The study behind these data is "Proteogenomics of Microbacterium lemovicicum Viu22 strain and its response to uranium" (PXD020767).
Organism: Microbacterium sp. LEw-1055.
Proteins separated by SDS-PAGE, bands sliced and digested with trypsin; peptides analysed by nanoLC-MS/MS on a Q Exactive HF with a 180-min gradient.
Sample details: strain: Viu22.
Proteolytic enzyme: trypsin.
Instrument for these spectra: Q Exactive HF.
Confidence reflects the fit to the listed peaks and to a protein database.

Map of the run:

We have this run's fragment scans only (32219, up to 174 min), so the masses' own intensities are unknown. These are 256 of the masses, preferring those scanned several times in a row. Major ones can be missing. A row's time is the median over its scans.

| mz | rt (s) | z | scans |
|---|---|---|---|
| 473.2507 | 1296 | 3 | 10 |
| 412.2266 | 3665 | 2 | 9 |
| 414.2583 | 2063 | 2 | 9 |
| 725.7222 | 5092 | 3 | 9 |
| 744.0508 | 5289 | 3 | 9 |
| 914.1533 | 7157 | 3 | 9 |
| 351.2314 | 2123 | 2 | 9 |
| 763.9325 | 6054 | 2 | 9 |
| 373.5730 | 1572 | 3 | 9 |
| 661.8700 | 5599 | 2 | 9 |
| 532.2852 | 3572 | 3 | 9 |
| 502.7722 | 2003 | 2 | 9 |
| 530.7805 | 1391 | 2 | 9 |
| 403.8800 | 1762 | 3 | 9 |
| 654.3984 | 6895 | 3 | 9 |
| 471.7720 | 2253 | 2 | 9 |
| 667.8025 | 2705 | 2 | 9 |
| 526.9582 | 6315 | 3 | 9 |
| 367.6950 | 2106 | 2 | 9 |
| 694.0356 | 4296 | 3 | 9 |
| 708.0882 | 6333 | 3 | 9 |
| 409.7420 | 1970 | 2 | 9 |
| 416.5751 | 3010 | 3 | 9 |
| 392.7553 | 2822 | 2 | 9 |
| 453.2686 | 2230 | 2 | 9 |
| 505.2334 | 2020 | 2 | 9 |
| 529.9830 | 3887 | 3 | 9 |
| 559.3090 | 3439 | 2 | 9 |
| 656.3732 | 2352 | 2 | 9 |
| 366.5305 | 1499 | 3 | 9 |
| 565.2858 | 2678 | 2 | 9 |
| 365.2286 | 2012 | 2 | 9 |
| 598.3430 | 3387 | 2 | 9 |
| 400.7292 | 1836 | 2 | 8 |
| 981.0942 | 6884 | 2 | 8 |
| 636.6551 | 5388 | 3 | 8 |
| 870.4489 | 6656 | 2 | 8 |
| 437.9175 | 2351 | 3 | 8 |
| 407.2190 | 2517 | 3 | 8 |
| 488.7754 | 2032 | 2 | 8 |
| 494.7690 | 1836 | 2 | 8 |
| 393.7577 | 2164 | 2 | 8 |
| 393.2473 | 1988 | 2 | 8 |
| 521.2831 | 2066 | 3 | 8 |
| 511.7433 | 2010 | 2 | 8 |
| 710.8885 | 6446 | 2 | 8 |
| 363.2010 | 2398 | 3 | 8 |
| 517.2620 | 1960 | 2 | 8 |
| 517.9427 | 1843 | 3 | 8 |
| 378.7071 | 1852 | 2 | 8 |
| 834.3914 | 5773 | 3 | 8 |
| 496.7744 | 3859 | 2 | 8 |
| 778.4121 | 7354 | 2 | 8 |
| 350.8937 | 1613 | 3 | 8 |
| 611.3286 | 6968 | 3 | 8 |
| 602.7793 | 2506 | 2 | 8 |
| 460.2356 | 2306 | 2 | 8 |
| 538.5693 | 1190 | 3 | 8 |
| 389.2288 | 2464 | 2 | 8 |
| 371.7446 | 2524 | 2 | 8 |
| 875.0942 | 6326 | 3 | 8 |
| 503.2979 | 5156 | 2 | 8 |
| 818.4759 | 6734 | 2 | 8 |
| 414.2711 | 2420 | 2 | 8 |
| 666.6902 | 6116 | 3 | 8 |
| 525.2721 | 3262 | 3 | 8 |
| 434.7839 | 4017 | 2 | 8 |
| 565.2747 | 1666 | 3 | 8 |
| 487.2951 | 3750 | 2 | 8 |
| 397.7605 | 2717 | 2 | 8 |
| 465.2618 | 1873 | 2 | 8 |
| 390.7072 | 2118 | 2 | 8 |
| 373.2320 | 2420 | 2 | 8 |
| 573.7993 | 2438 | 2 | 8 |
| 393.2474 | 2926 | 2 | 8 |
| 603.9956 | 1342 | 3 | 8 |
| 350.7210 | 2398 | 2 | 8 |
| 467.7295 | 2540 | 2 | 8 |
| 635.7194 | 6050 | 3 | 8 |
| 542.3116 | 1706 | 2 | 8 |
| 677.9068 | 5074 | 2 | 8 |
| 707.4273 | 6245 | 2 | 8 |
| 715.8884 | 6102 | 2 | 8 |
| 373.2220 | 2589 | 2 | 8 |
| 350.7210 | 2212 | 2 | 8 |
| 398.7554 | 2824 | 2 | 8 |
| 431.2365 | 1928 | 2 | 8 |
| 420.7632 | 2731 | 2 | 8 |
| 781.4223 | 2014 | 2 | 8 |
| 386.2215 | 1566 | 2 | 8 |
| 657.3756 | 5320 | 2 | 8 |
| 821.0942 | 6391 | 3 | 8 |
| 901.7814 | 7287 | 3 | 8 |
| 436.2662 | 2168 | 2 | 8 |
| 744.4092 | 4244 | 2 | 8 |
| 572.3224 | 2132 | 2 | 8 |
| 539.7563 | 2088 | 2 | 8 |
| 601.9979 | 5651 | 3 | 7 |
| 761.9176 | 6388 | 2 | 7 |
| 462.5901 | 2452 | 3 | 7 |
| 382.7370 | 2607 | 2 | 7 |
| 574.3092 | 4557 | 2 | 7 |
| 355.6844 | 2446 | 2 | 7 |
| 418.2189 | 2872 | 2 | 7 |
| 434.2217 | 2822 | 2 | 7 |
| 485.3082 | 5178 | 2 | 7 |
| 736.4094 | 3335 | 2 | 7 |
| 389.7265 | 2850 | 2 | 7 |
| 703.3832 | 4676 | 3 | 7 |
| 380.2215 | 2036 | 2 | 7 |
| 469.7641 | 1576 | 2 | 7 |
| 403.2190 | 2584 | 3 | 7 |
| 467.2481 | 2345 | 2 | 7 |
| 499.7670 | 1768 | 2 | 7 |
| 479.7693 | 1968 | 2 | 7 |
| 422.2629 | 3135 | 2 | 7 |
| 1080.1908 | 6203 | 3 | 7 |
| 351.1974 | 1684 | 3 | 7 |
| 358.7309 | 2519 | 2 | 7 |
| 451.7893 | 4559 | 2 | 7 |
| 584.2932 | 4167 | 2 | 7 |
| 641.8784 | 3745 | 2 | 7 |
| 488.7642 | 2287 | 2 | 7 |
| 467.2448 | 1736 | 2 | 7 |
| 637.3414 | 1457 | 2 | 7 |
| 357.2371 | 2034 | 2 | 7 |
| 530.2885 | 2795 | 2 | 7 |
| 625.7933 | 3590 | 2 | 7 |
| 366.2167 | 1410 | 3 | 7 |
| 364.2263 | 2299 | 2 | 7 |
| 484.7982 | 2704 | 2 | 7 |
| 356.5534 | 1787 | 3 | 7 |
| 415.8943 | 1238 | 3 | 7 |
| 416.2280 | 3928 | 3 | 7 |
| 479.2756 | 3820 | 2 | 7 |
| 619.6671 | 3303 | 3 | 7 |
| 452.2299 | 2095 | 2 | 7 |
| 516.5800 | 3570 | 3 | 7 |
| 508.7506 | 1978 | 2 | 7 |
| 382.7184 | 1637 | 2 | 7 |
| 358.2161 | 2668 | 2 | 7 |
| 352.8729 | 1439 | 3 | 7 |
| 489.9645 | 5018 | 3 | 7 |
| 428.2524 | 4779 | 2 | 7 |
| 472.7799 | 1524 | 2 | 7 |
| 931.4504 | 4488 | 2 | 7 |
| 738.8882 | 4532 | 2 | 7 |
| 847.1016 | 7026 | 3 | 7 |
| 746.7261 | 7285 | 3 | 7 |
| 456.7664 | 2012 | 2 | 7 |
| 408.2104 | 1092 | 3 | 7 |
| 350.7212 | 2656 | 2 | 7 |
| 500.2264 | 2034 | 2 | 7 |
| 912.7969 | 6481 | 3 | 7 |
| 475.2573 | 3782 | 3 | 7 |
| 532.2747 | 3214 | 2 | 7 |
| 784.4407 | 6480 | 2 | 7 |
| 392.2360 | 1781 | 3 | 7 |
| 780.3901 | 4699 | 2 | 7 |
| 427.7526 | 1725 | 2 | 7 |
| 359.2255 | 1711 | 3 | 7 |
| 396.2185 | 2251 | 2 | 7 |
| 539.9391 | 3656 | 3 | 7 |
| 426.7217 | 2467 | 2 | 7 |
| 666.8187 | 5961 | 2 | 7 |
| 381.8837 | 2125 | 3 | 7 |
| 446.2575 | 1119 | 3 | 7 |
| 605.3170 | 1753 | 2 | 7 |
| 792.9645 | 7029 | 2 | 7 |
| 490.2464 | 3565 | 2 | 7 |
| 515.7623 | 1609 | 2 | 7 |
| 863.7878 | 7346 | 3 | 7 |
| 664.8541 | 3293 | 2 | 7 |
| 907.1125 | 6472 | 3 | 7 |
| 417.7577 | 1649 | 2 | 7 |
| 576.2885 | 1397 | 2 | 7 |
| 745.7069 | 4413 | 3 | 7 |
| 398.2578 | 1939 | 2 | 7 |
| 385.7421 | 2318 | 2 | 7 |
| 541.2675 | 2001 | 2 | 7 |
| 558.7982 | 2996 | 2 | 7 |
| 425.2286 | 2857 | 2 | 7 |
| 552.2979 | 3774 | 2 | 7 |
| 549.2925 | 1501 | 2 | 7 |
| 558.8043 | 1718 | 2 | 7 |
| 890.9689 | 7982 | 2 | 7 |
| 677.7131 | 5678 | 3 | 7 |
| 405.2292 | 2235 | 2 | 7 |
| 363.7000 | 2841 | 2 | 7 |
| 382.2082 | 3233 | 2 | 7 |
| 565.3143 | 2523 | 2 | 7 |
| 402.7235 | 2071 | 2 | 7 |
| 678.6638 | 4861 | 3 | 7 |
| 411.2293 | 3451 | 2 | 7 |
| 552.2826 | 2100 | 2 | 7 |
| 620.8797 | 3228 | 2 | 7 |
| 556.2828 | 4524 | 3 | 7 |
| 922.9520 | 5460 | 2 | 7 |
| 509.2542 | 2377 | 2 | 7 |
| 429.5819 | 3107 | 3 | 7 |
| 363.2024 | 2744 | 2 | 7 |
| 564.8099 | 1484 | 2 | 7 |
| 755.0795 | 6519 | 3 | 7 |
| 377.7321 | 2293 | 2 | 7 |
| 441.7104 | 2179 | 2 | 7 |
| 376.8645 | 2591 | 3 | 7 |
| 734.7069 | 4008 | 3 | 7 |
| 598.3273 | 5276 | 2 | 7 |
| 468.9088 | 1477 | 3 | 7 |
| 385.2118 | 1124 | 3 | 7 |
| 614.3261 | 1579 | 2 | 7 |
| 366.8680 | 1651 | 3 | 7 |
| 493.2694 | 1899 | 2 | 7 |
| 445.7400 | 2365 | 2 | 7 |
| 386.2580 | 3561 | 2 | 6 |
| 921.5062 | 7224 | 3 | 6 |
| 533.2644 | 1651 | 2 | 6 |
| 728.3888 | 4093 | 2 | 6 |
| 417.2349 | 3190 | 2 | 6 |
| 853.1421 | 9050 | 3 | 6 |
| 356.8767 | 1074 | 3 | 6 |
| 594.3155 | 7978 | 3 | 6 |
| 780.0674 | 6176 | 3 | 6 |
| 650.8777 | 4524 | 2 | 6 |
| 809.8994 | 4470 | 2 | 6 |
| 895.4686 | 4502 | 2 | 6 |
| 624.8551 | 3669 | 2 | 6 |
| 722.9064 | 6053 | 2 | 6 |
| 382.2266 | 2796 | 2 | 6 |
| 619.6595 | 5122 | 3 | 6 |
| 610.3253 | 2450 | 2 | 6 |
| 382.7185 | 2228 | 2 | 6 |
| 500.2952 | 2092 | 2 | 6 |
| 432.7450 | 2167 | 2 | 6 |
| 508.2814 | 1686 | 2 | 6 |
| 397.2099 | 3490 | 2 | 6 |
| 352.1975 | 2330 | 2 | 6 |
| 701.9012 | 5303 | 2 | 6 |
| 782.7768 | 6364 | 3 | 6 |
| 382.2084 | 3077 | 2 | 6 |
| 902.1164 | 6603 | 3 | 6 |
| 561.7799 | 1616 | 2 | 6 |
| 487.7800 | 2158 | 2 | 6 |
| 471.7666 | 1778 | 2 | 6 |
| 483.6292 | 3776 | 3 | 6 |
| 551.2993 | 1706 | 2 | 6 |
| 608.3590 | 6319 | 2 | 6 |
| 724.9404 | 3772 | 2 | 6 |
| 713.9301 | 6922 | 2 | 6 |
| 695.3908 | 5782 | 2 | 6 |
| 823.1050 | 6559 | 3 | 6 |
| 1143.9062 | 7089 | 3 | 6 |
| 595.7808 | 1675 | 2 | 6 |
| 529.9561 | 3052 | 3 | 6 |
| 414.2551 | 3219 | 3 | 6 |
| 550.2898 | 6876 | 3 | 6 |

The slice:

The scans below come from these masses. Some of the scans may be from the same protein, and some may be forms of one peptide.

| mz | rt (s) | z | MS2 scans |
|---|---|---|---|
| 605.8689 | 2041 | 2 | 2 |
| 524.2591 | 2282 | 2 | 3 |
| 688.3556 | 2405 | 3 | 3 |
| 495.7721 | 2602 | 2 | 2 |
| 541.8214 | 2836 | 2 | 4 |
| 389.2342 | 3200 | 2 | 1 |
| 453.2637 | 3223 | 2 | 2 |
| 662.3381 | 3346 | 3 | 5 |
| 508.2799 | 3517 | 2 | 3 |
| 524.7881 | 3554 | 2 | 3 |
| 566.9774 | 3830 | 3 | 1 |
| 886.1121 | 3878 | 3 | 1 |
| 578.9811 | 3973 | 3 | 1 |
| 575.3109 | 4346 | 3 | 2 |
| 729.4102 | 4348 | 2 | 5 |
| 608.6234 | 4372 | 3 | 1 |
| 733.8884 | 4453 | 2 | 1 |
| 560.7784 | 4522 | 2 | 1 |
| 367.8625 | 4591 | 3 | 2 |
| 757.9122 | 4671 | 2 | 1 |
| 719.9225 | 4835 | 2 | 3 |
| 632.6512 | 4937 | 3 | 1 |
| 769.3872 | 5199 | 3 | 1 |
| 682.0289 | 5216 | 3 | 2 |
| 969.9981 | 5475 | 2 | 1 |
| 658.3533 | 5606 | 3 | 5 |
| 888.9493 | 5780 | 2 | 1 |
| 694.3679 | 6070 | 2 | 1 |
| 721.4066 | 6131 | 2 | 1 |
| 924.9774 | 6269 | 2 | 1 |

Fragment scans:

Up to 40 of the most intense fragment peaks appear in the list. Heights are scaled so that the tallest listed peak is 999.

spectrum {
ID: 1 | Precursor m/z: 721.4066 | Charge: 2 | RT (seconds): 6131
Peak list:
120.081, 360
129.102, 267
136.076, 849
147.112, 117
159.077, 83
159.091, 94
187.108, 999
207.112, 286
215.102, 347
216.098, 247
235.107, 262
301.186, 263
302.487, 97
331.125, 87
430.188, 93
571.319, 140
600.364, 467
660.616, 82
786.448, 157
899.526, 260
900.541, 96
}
Call: DVTGGIIWGPSVLK
Reliability: 0.90
Peak identities:
m/z 129.102: y1-H2O
m/z 147.112: y1
m/z 159.077: internal TG
m/z 159.091: W immonium
m/z 187.108: a2
m/z 215.102: b2
m/z 216.098: internal TGG
m/z 430.188: b5
m/z 600.364: y6
m/z 786.448: y7
m/z 899.526: y8

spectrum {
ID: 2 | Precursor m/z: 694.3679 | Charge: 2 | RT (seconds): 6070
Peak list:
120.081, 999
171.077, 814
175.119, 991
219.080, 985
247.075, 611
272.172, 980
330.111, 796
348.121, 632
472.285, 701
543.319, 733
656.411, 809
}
Call: DMTAAELLATVPR
Reliability: 0.99
Peak identities:
m/z 175.119: y1
m/z 219.080: a2
m/z 247.075: b2
m/z 272.172: y2
m/z 330.111: b3-H2O
m/z 348.121: b3
m/z 472.285: y4
m/z 543.319: y5
m/z 656.411: y6

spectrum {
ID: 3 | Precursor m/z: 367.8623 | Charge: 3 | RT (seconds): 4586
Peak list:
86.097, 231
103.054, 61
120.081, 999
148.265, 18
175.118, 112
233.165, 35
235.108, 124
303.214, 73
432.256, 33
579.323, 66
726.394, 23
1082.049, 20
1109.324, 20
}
Call: FLDFFEKR
Reliability: 0.99
Peak identities:
m/z 86.097: L/I immonium
m/z 120.081: F immonium
m/z 175.118: y1
m/z 233.165: a2
m/z 303.214: y2
m/z 432.256: y3
m/z 579.323: y4
m/z 726.394: y5

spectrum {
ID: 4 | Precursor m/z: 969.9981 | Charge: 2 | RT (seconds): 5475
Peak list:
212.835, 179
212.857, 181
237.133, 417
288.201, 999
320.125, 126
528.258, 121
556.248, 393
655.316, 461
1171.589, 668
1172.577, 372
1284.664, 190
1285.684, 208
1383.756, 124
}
Call: GFDVHVLPQDVTIDDIR
Reliability: 0.90
Peak identities:
m/z 237.133: internal VH
m/z 288.201: y2
m/z 320.125: b3
m/z 556.248: b5
m/z 655.316: b6
m/z 1171.589: y10
m/z 1284.664: y11
m/z 1383.756: y12

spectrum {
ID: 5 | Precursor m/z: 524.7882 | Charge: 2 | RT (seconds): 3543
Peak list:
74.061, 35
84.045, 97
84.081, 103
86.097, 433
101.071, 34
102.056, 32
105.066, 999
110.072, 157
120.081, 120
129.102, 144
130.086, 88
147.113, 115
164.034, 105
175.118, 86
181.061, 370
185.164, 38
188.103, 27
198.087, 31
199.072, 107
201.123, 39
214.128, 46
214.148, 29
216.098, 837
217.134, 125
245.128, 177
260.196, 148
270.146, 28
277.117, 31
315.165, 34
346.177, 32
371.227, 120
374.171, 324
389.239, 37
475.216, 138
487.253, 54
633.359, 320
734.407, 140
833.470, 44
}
Call: SQVTPFELK
Reliability: 0.99
Peak identities:
m/z 74.061: T immonium
m/z 84.045: E-H2O immonium
m/z 84.081: K-NH3 immonium
m/z 86.097: L/I immonium
m/z 101.071: Q immonium
m/z 102.056: E immonium
m/z 120.081: F immonium
m/z 129.102: y1-H2O
m/z 130.086: y1-NH3
m/z 147.113: y1
m/z 188.103: a2
m/z 198.087: b2-H2O
m/z 199.072: b2-NH3
m/z 201.123: internal VT
m/z 216.098: b2
m/z 217.134: internal PF-CO
m/z 245.128: internal PF
m/z 260.196: y2
m/z 277.117: internal FE
m/z 315.165: b3
m/z 346.177: internal TPF
m/z 371.227: y3-H2O
m/z 374.171: internal PFE
m/z 389.239: y3
m/z 475.216: internal TPFE
m/z 487.253: internal PFEL
m/z 633.359: y5
m/z 734.407: y6
m/z 833.470: y7

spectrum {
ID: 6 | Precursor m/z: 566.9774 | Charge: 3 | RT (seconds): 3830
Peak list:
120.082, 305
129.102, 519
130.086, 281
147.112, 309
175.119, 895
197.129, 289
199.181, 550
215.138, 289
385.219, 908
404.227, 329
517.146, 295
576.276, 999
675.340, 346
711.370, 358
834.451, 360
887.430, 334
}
Call: RLDPTQLSLVGDQTR
Reliability: 0.90
Peak identities:
m/z 175.119: y1
m/z 385.219: b3
m/z 404.227: y3
m/z 576.276: y5
m/z 675.340: y6
m/z 711.370: b6

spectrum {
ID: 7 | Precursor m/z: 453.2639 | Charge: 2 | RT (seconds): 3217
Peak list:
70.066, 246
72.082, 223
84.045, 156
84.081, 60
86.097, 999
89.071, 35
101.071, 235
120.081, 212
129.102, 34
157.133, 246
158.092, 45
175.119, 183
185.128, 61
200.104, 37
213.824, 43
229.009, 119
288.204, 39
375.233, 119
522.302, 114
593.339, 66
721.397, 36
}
Call: LAQAFSLR
Reliability: 0.99
Peak identities:
m/z 84.045: Q-NH3 immonium
m/z 86.097: L/I immonium
m/z 101.071: Q immonium
m/z 120.081: F immonium
m/z 157.133: a2
m/z 158.092: y1-NH3
m/z 175.119: y1
m/z 185.128: b2
m/z 200.104: internal AQ
m/z 288.204: y2
m/z 375.233: y3
m/z 522.302: y4
m/z 593.339: y5
m/z 721.397: y6

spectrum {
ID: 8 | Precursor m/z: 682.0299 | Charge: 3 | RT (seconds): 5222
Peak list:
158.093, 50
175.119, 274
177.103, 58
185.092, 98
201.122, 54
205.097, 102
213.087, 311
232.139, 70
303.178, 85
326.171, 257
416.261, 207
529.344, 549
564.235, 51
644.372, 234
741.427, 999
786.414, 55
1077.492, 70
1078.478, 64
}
Call: FGTEEQKQELLPDLLAGR
Reliability: 0.99
Peak identities:
m/z 158.093: y1-NH3
m/z 175.119: y1
m/z 177.103: a2
m/z 185.092: internal PD-CO
m/z 205.097: b2
m/z 213.087: internal PD
m/z 232.139: y2
m/z 303.178: y3
m/z 326.171: internal LPD
m/z 416.261: y4
m/z 529.344: y5
m/z 564.235: b5
m/z 644.372: y6
m/z 741.427: y7
m/z 1077.492: b9

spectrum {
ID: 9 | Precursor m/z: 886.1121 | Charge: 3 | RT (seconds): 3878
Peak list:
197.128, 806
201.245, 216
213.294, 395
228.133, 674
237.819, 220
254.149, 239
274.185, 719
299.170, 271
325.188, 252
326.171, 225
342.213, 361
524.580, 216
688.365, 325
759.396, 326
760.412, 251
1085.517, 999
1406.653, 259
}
Call: GLGAAPVEGQKLEYSAPNDAGEVEVR
Reliability: 0.90
Peak identities:
m/z 197.128: internal PV
m/z 228.133: b3
m/z 274.185: y2
m/z 299.170: b4
m/z 326.171: internal PVE
m/z 688.365: y6
m/z 759.396: y7
m/z 1085.517: y10
m/z 1406.653: y13

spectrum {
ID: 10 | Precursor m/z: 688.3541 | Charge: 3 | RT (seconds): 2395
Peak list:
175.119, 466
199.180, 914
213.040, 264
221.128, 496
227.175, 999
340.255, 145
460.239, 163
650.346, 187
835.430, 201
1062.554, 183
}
Call: LLILHEDHEQNASTSTVR
Reliability: 0.90
Protein: a variant or close relative of Citrate synthase (NS220_04125, A0A147EZR7, Microbacterium testaceum)
Peak identities:
m/z 175.119: y1
m/z 199.180: a2
m/z 227.175: b2
m/z 340.255: b3
m/z 650.346: y6
m/z 835.430: y8

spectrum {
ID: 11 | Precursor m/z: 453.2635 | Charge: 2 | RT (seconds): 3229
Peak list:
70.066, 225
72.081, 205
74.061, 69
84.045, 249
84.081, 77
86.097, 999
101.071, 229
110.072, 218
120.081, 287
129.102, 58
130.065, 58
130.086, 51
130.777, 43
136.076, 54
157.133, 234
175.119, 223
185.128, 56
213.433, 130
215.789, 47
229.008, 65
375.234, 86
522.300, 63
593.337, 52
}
The same precursor as scan 7 and at about the same time. The peaks in common include that scan's b2, y1, y3, y4 and y5.
Call: LAQAFSLR
Reliability: 0.99
Peak identities:
m/z 84.045: Q-NH3 immonium
m/z 86.097: L/I immonium
m/z 101.071: Q immonium
m/z 120.081: F immonium
m/z 157.133: a2
m/z 175.119: y1
m/z 185.128: b2
m/z 375.234: y3
m/z 522.300: y4
m/z 593.337: y5

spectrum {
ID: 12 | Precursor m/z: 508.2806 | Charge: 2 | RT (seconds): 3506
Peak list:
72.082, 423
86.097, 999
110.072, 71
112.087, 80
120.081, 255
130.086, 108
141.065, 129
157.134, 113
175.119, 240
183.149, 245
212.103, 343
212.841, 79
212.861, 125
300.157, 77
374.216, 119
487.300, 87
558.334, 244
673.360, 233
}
Call: ASALDALAAGR
Reliability: 0.99
Peak identities:
m/z 86.097: L/I immonium
m/z 112.087: R-NH3 immonium
m/z 141.065: b2-H2O
m/z 175.119: y1
m/z 212.103: b3-H2O
m/z 300.157: internal ALD
m/z 374.216: y4
m/z 487.300: y5
m/z 558.334: y6
m/z 673.360: y7

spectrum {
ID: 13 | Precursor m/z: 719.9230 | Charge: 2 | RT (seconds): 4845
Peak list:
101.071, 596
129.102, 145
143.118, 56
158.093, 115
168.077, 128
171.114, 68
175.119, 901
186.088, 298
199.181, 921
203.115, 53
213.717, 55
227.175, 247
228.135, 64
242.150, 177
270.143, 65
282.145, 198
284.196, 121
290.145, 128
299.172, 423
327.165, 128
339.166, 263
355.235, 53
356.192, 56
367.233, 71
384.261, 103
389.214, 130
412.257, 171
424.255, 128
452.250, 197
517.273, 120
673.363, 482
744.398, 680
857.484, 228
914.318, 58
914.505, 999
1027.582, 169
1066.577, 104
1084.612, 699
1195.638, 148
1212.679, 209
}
Call: LIQGLGLAGVQVDR
Reliability: 0.99
Peak identities:
m/z 101.071: Q immonium
m/z 143.118: internal GL-CO
m/z 158.093: y1-NH3
m/z 171.114: internal GL
m/z 175.119: y1
m/z 186.088: internal QG
m/z 199.181: a2
m/z 227.175: b2
m/z 228.135: internal VQ
m/z 242.150: internal IQ
m/z 284.196: internal LGL
m/z 290.145: y2
m/z 299.172: internal IQG
m/z 355.235: b3
m/z 356.192: internal QGLG
m/z 384.261: a4
m/z 389.214: y3
m/z 412.257: b4
m/z 517.273: y4
m/z 673.363: y6
m/z 744.398: y7
m/z 857.484: y8
m/z 914.505: y9
m/z 1027.582: y10
m/z 1084.612: y11
m/z 1195.638: y12-NH3
m/z 1212.679: y12

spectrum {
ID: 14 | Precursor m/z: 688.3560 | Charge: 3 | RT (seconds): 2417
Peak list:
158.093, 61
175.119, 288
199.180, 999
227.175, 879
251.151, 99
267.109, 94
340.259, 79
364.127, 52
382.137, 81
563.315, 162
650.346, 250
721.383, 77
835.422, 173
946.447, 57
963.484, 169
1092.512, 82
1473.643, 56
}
The same precursor as scan 10 and at about the same time. Shared peaks include scan 10's b2, b3, y1, y6 and y8.
Call: LLILHEDHEQNASTSTVR
Reliability: 0.99
Protein: a variant or close relative of Citrate synthase (NS220_04125, A0A147EZR7, Microbacterium testaceum)
Peak identities:
m/z 158.093: y1-NH3
m/z 175.119: y1
m/z 199.180: a2
m/z 227.175: b2
m/z 251.151: internal LH
m/z 267.109: internal HE
m/z 340.259: b3
m/z 364.127: internal HED-H2O
m/z 382.137: internal HED
m/z 563.315: y5
m/z 650.346: y6
m/z 721.383: y7
m/z 835.422: y8
m/z 963.484: y9
m/z 1473.643: y13

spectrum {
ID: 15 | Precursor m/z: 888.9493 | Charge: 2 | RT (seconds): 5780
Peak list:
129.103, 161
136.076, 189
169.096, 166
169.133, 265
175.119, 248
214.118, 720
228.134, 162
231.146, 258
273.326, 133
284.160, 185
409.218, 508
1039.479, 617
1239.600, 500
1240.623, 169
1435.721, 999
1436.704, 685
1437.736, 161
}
Call: GGVQPVSIWLSEDYAR
Reliability: 0.90
Peak identities:
m/z 136.076: Y immonium
m/z 175.119: y1
m/z 214.118: b3
m/z 228.134: internal VQ
m/z 284.160: internal PVS
m/z 409.218: y3
m/z 1039.479: y8
m/z 1239.600: y10
m/z 1435.721: y12

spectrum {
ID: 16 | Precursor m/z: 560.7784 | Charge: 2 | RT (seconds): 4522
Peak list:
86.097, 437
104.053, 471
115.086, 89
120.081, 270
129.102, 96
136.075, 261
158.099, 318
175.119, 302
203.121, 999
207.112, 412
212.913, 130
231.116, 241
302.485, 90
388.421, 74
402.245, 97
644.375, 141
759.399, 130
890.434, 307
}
Call: MVMDLEGIGR
Reliability: 0.99
Peak identities:
m/z 86.097: L/I immonium
m/z 104.053: M immonium
m/z 175.119: y1
m/z 203.121: a2
m/z 231.116: b2
m/z 402.245: y4
m/z 644.375: y6
m/z 759.399: y7
m/z 890.434: y8

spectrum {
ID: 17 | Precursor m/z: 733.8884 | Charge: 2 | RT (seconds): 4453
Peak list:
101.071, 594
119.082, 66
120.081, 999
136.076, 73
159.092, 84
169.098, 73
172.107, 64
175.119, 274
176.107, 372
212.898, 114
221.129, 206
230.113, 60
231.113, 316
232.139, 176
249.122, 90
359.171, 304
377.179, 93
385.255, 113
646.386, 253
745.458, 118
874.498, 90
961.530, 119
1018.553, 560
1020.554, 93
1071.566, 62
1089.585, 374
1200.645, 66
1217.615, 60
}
Call: none found
Part of the spectrum fits: FTQAGSEVSTLLGR (2+), giving y1 175.119, y2 232.139, b2 249.122, b3 377.179, y6 646.386, y7 745.458, y8 874.498, y9 961.530, y10 1018.553, y11 1089.585

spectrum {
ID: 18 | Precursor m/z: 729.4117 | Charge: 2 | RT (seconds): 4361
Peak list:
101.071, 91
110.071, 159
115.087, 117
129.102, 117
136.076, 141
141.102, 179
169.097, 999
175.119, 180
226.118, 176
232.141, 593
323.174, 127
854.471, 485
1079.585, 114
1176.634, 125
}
Call: PALPPQPLSPLDGR
Reliability: 0.90
Peak identities:
m/z 101.071: Q immonium
m/z 141.102: a2
m/z 169.097: b2
m/z 175.119: y1
m/z 226.118: internal PQ
m/z 232.141: y2
m/z 323.174: internal PPQ
m/z 854.471: y8
m/z 1079.585: y10
m/z 1176.634: y11

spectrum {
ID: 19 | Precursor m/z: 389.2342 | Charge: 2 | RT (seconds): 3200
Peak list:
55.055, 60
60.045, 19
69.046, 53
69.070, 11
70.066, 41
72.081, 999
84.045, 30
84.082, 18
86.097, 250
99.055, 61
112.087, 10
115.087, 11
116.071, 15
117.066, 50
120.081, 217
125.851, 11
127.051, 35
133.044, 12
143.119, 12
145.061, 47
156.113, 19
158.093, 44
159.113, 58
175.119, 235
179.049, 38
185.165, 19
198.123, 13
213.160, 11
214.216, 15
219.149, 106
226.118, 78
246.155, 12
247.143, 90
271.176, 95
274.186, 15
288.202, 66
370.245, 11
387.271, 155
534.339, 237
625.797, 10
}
Call: GSVFVIR
Reliability: 0.99
Peak identities:
m/z 60.045: S immonium
m/z 72.081: V immonium
m/z 86.097: L/I immonium
m/z 112.087: R-NH3 immonium
m/z 117.066: a2
m/z 120.081: F immonium
m/z 127.051: b2-H2O
m/z 145.061: b2
m/z 158.093: y1-NH3
m/z 175.119: y1
m/z 185.165: internal VI-CO
m/z 213.160: internal VI
m/z 219.149: internal VF-CO
m/z 226.118: b3-H2O
m/z 247.143: internal VF
m/z 271.176: y2-NH3
m/z 288.202: y2
m/z 370.245: y3-NH3
m/z 387.271: y3
m/z 534.339: y4

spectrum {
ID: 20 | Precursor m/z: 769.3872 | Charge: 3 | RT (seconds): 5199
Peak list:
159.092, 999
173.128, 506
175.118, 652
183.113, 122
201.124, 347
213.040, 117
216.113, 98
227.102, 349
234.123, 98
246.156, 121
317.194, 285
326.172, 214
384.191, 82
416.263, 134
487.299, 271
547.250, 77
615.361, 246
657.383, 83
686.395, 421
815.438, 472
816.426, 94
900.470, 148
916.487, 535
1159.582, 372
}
Call: VTYSNPEVASVGWTEAQAVAAR
Reliability: 0.99
Peak identities:
m/z 159.092: W immonium
m/z 173.128: a2
m/z 175.118: y1
m/z 183.113: b2-H2O
m/z 201.124: b2
m/z 227.102: internal PE
m/z 246.156: y2
m/z 317.194: y3
m/z 326.172: internal PEV
m/z 416.263: y4
m/z 487.299: y5
m/z 547.250: b5-H2O
m/z 615.361: y6
m/z 686.395: y7
m/z 815.438: y8
m/z 916.487: y9
m/z 1159.582: y11

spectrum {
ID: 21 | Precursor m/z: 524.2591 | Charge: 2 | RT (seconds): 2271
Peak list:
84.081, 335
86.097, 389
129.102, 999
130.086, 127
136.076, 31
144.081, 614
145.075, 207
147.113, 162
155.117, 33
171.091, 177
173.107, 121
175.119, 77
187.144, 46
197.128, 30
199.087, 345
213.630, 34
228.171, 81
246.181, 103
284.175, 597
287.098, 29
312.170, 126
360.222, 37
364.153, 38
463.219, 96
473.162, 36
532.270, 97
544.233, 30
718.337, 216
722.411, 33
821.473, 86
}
Call: no confident match

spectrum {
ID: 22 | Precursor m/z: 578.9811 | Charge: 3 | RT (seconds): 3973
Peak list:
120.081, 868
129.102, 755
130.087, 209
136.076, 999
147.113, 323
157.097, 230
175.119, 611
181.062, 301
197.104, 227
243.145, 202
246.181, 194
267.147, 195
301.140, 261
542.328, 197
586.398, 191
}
Call: KNSLVVDDDYQVLVK
Reliability: 0.90
Peak identities:
m/z 129.102: y1-H2O
m/z 130.087: y1-NH3
m/z 136.076: Y immonium
m/z 147.113: y1
m/z 243.145: b2
m/z 246.181: y2
m/z 542.328: b5
m/z 586.398: y5

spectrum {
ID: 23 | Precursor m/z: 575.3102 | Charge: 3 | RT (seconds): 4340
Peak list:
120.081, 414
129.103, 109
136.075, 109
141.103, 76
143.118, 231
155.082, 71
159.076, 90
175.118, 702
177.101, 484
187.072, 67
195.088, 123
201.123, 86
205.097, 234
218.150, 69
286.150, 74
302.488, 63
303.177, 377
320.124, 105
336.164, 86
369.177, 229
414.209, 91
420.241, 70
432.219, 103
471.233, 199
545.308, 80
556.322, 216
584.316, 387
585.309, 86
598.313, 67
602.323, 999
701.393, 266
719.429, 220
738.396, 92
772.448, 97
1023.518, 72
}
Call: YLHGLPGVDAVGLEQR
Reliability: 0.99
Peak identities:
m/z 136.075: Y immonium
m/z 155.082: internal PG
m/z 159.076: internal DA-CO
m/z 175.118: y1
m/z 187.072: internal DA
m/z 195.088: internal HG
m/z 286.150: y2-NH3
m/z 303.177: y2
m/z 369.177: internal PGVD
m/z 414.209: b3
m/z 432.219: y3
m/z 471.233: b4
m/z 545.308: y4
m/z 556.322: a5
m/z 584.316: b5
m/z 602.323: y5
m/z 701.393: y6
m/z 738.396: b7
m/z 1023.518: b10

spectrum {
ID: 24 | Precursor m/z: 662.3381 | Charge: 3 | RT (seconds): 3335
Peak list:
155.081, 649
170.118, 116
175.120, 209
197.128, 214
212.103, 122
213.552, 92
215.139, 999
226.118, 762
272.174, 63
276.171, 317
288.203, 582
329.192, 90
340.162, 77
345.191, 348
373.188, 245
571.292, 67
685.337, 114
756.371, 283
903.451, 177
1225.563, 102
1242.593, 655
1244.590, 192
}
Call: EIPGAFKPNQFANQNGPR
Reliability: 0.90
Peak identities:
m/z 155.081: internal PG
m/z 175.120: y1
m/z 212.103: internal PN
m/z 215.139: a2
m/z 226.118: internal PGA
m/z 272.174: y2
m/z 276.171: internal FK
m/z 329.192: y3
m/z 340.162: internal PNQ
m/z 373.188: internal PGAF
m/z 571.292: y5
m/z 685.337: y6
m/z 756.371: y7
m/z 903.451: y8
m/z 1225.563: y11-NH3
m/z 1242.593: y11

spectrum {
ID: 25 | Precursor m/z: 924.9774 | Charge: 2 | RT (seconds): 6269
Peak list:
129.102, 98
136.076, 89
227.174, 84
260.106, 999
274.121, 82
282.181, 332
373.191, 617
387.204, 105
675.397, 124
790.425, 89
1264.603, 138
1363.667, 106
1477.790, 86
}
Call: VC(cam)LLVDDMIDTGGTIVK
Reliability: 0.90
Peak identities:
m/z 129.102: y1-H2O
m/z 227.174: internal LL
m/z 260.106: b2
m/z 274.121: internal C(cam)L
m/z 373.191: b3
m/z 387.204: y8-NH3^2
m/z 675.397: y7
m/z 790.425: y8
m/z 1264.603: y12
m/z 1363.667: y13

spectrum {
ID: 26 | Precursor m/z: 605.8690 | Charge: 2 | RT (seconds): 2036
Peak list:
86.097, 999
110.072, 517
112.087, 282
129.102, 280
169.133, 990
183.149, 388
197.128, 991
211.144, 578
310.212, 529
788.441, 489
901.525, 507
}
Call: LPVIAAYAHKK
Reliability: 0.90
Protein: Citrate synthase (NS220_04125, A0A147EZR7, Microbacterium testaceum)
Peak identities:
m/z 86.097: L/I immonium
m/z 110.072: H immonium
m/z 129.102: y1-H2O
m/z 169.133: internal PV-CO
m/z 183.149: a2
m/z 197.128: internal PV
m/z 211.144: b2
m/z 310.212: b3
m/z 788.441: y7
m/z 901.525: y8

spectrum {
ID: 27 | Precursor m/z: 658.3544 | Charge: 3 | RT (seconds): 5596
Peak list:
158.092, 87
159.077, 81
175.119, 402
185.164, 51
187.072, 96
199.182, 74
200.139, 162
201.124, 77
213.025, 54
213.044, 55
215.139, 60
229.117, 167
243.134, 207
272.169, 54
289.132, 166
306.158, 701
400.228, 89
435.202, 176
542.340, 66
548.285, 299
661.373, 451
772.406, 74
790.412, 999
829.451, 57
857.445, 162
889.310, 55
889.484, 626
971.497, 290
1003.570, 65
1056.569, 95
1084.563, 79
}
Call: RKDGLTGENLVELLEMR
Reliability: 0.99
Peak identities:
m/z 158.092: y1-NH3
m/z 159.077: internal TG
m/z 175.119: y1
m/z 187.072: internal GE
m/z 201.124: internal VE-CO
m/z 215.139: internal LT
m/z 229.117: internal VE
m/z 243.134: internal EL
m/z 289.132: y2-NH3
m/z 306.158: y2
m/z 400.228: b3
m/z 435.202: y3
m/z 548.285: y4
m/z 661.373: y5
m/z 772.406: y6-H2O
m/z 790.412: y6
m/z 829.451: a8
m/z 857.445: b8
m/z 889.484: y7
m/z 971.497: b9
m/z 1084.563: b10

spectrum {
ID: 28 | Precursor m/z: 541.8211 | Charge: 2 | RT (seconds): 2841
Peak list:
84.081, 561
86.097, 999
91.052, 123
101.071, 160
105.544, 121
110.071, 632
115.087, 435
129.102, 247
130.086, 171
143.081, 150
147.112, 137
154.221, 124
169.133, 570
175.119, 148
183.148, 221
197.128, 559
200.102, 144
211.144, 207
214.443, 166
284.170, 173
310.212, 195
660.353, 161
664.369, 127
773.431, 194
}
Against scan 26, this peptide measures about 128.10 Da lighter. Shared peaks include that scan's b2 and b3. Moved by the same mass: scan 26's y7 to 660.353 (y6 here), y8 to 773.431 (y7 here).
Call: LPVIAAYAHK
Reliability: 0.99
Protein: Citrate synthase (NS220_04125, A0A147EZR7, Microbacterium testaceum)
Peak identities:
m/z 84.081: K-NH3 immonium
m/z 86.097: L/I immonium
m/z 110.071: H immonium
m/z 115.087: internal AA-CO
m/z 129.102: y1-H2O
m/z 130.086: y1-NH3
m/z 143.081: internal AA
m/z 147.112: y1
m/z 169.133: internal PV-CO
m/z 183.148: a2
m/z 197.128: internal PV
m/z 211.144: b2
m/z 284.170: y2
m/z 310.212: b3
m/z 660.353: y6
m/z 773.431: y7

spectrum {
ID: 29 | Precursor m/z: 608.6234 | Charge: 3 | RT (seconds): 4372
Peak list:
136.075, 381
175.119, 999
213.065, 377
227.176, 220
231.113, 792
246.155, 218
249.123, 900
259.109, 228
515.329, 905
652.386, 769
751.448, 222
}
Call: EFSTDDSGSFVHGVLAR
Reliability: 0.90
Protein: Transcription antitermination protein NusB (nusB, A0A4Y3QLV5, Microbacterium testaceum)
Peak identities:
m/z 175.119: y1
m/z 246.155: y2
m/z 249.123: a2
m/z 259.109: b2-H2O
m/z 515.329: y5
m/z 652.386: y6
m/z 751.448: y7

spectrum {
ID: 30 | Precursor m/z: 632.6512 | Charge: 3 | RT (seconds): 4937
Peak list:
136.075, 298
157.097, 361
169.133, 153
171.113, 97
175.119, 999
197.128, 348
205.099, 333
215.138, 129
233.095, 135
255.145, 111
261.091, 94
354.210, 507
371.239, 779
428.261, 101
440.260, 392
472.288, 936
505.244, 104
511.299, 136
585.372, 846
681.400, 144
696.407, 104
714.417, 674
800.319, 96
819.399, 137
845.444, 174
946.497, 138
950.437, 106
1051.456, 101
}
Call: KPPYFEGMTMELTPVR
Reliability: 0.99
Peak identities:
m/z 136.075: Y immonium
m/z 169.133: internal PV-CO
m/z 175.119: y1
m/z 197.128: internal PV
m/z 205.099: internal MT-CO
m/z 215.138: internal LT
m/z 233.095: internal MT
m/z 261.091: internal ME
m/z 354.210: y3-NH3
m/z 371.239: y3
m/z 472.288: y4
m/z 505.244: internal PPYF
m/z 585.372: y5
m/z 696.407: y6-H2O
m/z 714.417: y6
m/z 819.399: b7
m/z 845.444: y7
m/z 946.497: y8
m/z 950.437: b8

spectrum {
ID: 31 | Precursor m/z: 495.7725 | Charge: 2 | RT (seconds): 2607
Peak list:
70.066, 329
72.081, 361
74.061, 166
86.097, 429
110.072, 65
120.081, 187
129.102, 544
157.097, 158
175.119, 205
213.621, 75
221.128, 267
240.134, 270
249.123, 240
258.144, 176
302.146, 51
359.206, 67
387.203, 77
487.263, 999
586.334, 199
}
Call: GVTFVPASGR
Reliability: 0.99
Peak identities:
m/z 70.066: P immonium
m/z 72.081: V immonium
m/z 74.061: T immonium
m/z 120.081: F immonium
m/z 129.102: a2
m/z 157.097: b2
m/z 175.119: y1
m/z 221.128: internal TF-CO
m/z 240.134: b3-H2O
m/z 249.123: internal TF
m/z 258.144: b3
m/z 302.146: y3-NH3
m/z 387.203: b4-H2O
m/z 487.263: y5
m/z 586.334: y6

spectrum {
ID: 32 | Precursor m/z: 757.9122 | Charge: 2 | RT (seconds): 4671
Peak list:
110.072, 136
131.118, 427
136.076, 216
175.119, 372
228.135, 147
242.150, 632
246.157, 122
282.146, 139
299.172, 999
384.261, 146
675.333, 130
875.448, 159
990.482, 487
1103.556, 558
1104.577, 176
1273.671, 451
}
Call: IQGIIDSLNSEVAR
Reliability: 0.99
Peak identities:
m/z 175.119: y1
m/z 228.135: internal LN
m/z 242.150: b2
m/z 246.157: y2
m/z 282.146: b3-NH3
m/z 299.172: b3
m/z 675.333: y6
m/z 875.448: y8
m/z 990.482: y9
m/z 1103.556: y10
m/z 1273.671: y12

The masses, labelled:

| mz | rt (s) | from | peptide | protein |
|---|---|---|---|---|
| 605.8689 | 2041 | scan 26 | LPVIAAYAHKK | Citrate synthase (A0A147EZR7) |
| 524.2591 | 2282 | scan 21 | unassigned | - |
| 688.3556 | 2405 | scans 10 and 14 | LLILHEDHEQNASTSTVR | a variant or close relative of Citrate synthase (A0A147EZR7) |
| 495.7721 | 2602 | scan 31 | GVTFVPASGR | - |
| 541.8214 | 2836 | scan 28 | LPVIAAYAHK | Citrate synthase (A0A147EZR7) |
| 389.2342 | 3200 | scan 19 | GSVFVIR | - |
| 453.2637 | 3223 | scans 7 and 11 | LAQAFSLR | - |
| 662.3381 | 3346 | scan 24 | EIPGAFKPNQFANQNGPR | - |
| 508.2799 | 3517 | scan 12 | ASALDALAAGR | - |
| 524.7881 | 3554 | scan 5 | SQVTPFELK | - |
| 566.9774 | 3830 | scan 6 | RLDPTQLSLVGDQTR | - |
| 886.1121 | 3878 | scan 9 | GLGAAPVEGQKLEYSAPNDAGEVEVR | - |
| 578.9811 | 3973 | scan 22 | KNSLVVDDDYQVLVK | - |
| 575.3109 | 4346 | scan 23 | YLHGLPGVDAVGLEQR | - |
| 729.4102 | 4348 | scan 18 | PALPPQPLSPLDGR | - |
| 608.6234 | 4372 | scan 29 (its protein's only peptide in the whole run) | EFSTDDSGSFVHGVLAR | nusB (rests on one peptide) |
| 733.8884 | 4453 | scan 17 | unassigned | - |
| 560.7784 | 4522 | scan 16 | MVMDLEGIGR | - |
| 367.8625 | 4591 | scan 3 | FLDFFEKR | - |
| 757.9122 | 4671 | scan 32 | IQGIIDSLNSEVAR | - |
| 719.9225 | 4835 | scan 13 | LIQGLGLAGVQVDR | - |
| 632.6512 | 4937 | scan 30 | KPPYFEGMTMELTPVR | - |
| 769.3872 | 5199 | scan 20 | VTYSNPEVASVGWTEAQAVAAR | - |
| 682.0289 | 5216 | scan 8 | FGTEEQKQELLPDLLAGR | - |
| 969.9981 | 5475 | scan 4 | GFDVHVLPQDVTIDDIR | - |
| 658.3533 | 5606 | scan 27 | RKDGLTGENLVELLEMR | - |
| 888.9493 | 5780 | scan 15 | GGVQPVSIWLSEDYAR | - |
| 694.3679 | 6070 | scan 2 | DMTAAELLATVPR | - |
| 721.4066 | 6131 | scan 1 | DVTGGIIWGPSVLK | - |
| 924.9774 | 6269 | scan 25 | VC(cam)LLVDDMIDTGGTIVK | - |

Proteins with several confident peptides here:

- Scans 10, 14, 26 and 28: 3 peptides of Citrate synthase (NS220_04125, A0A147EZR7, Microbacterium testaceum) or of its close relatives.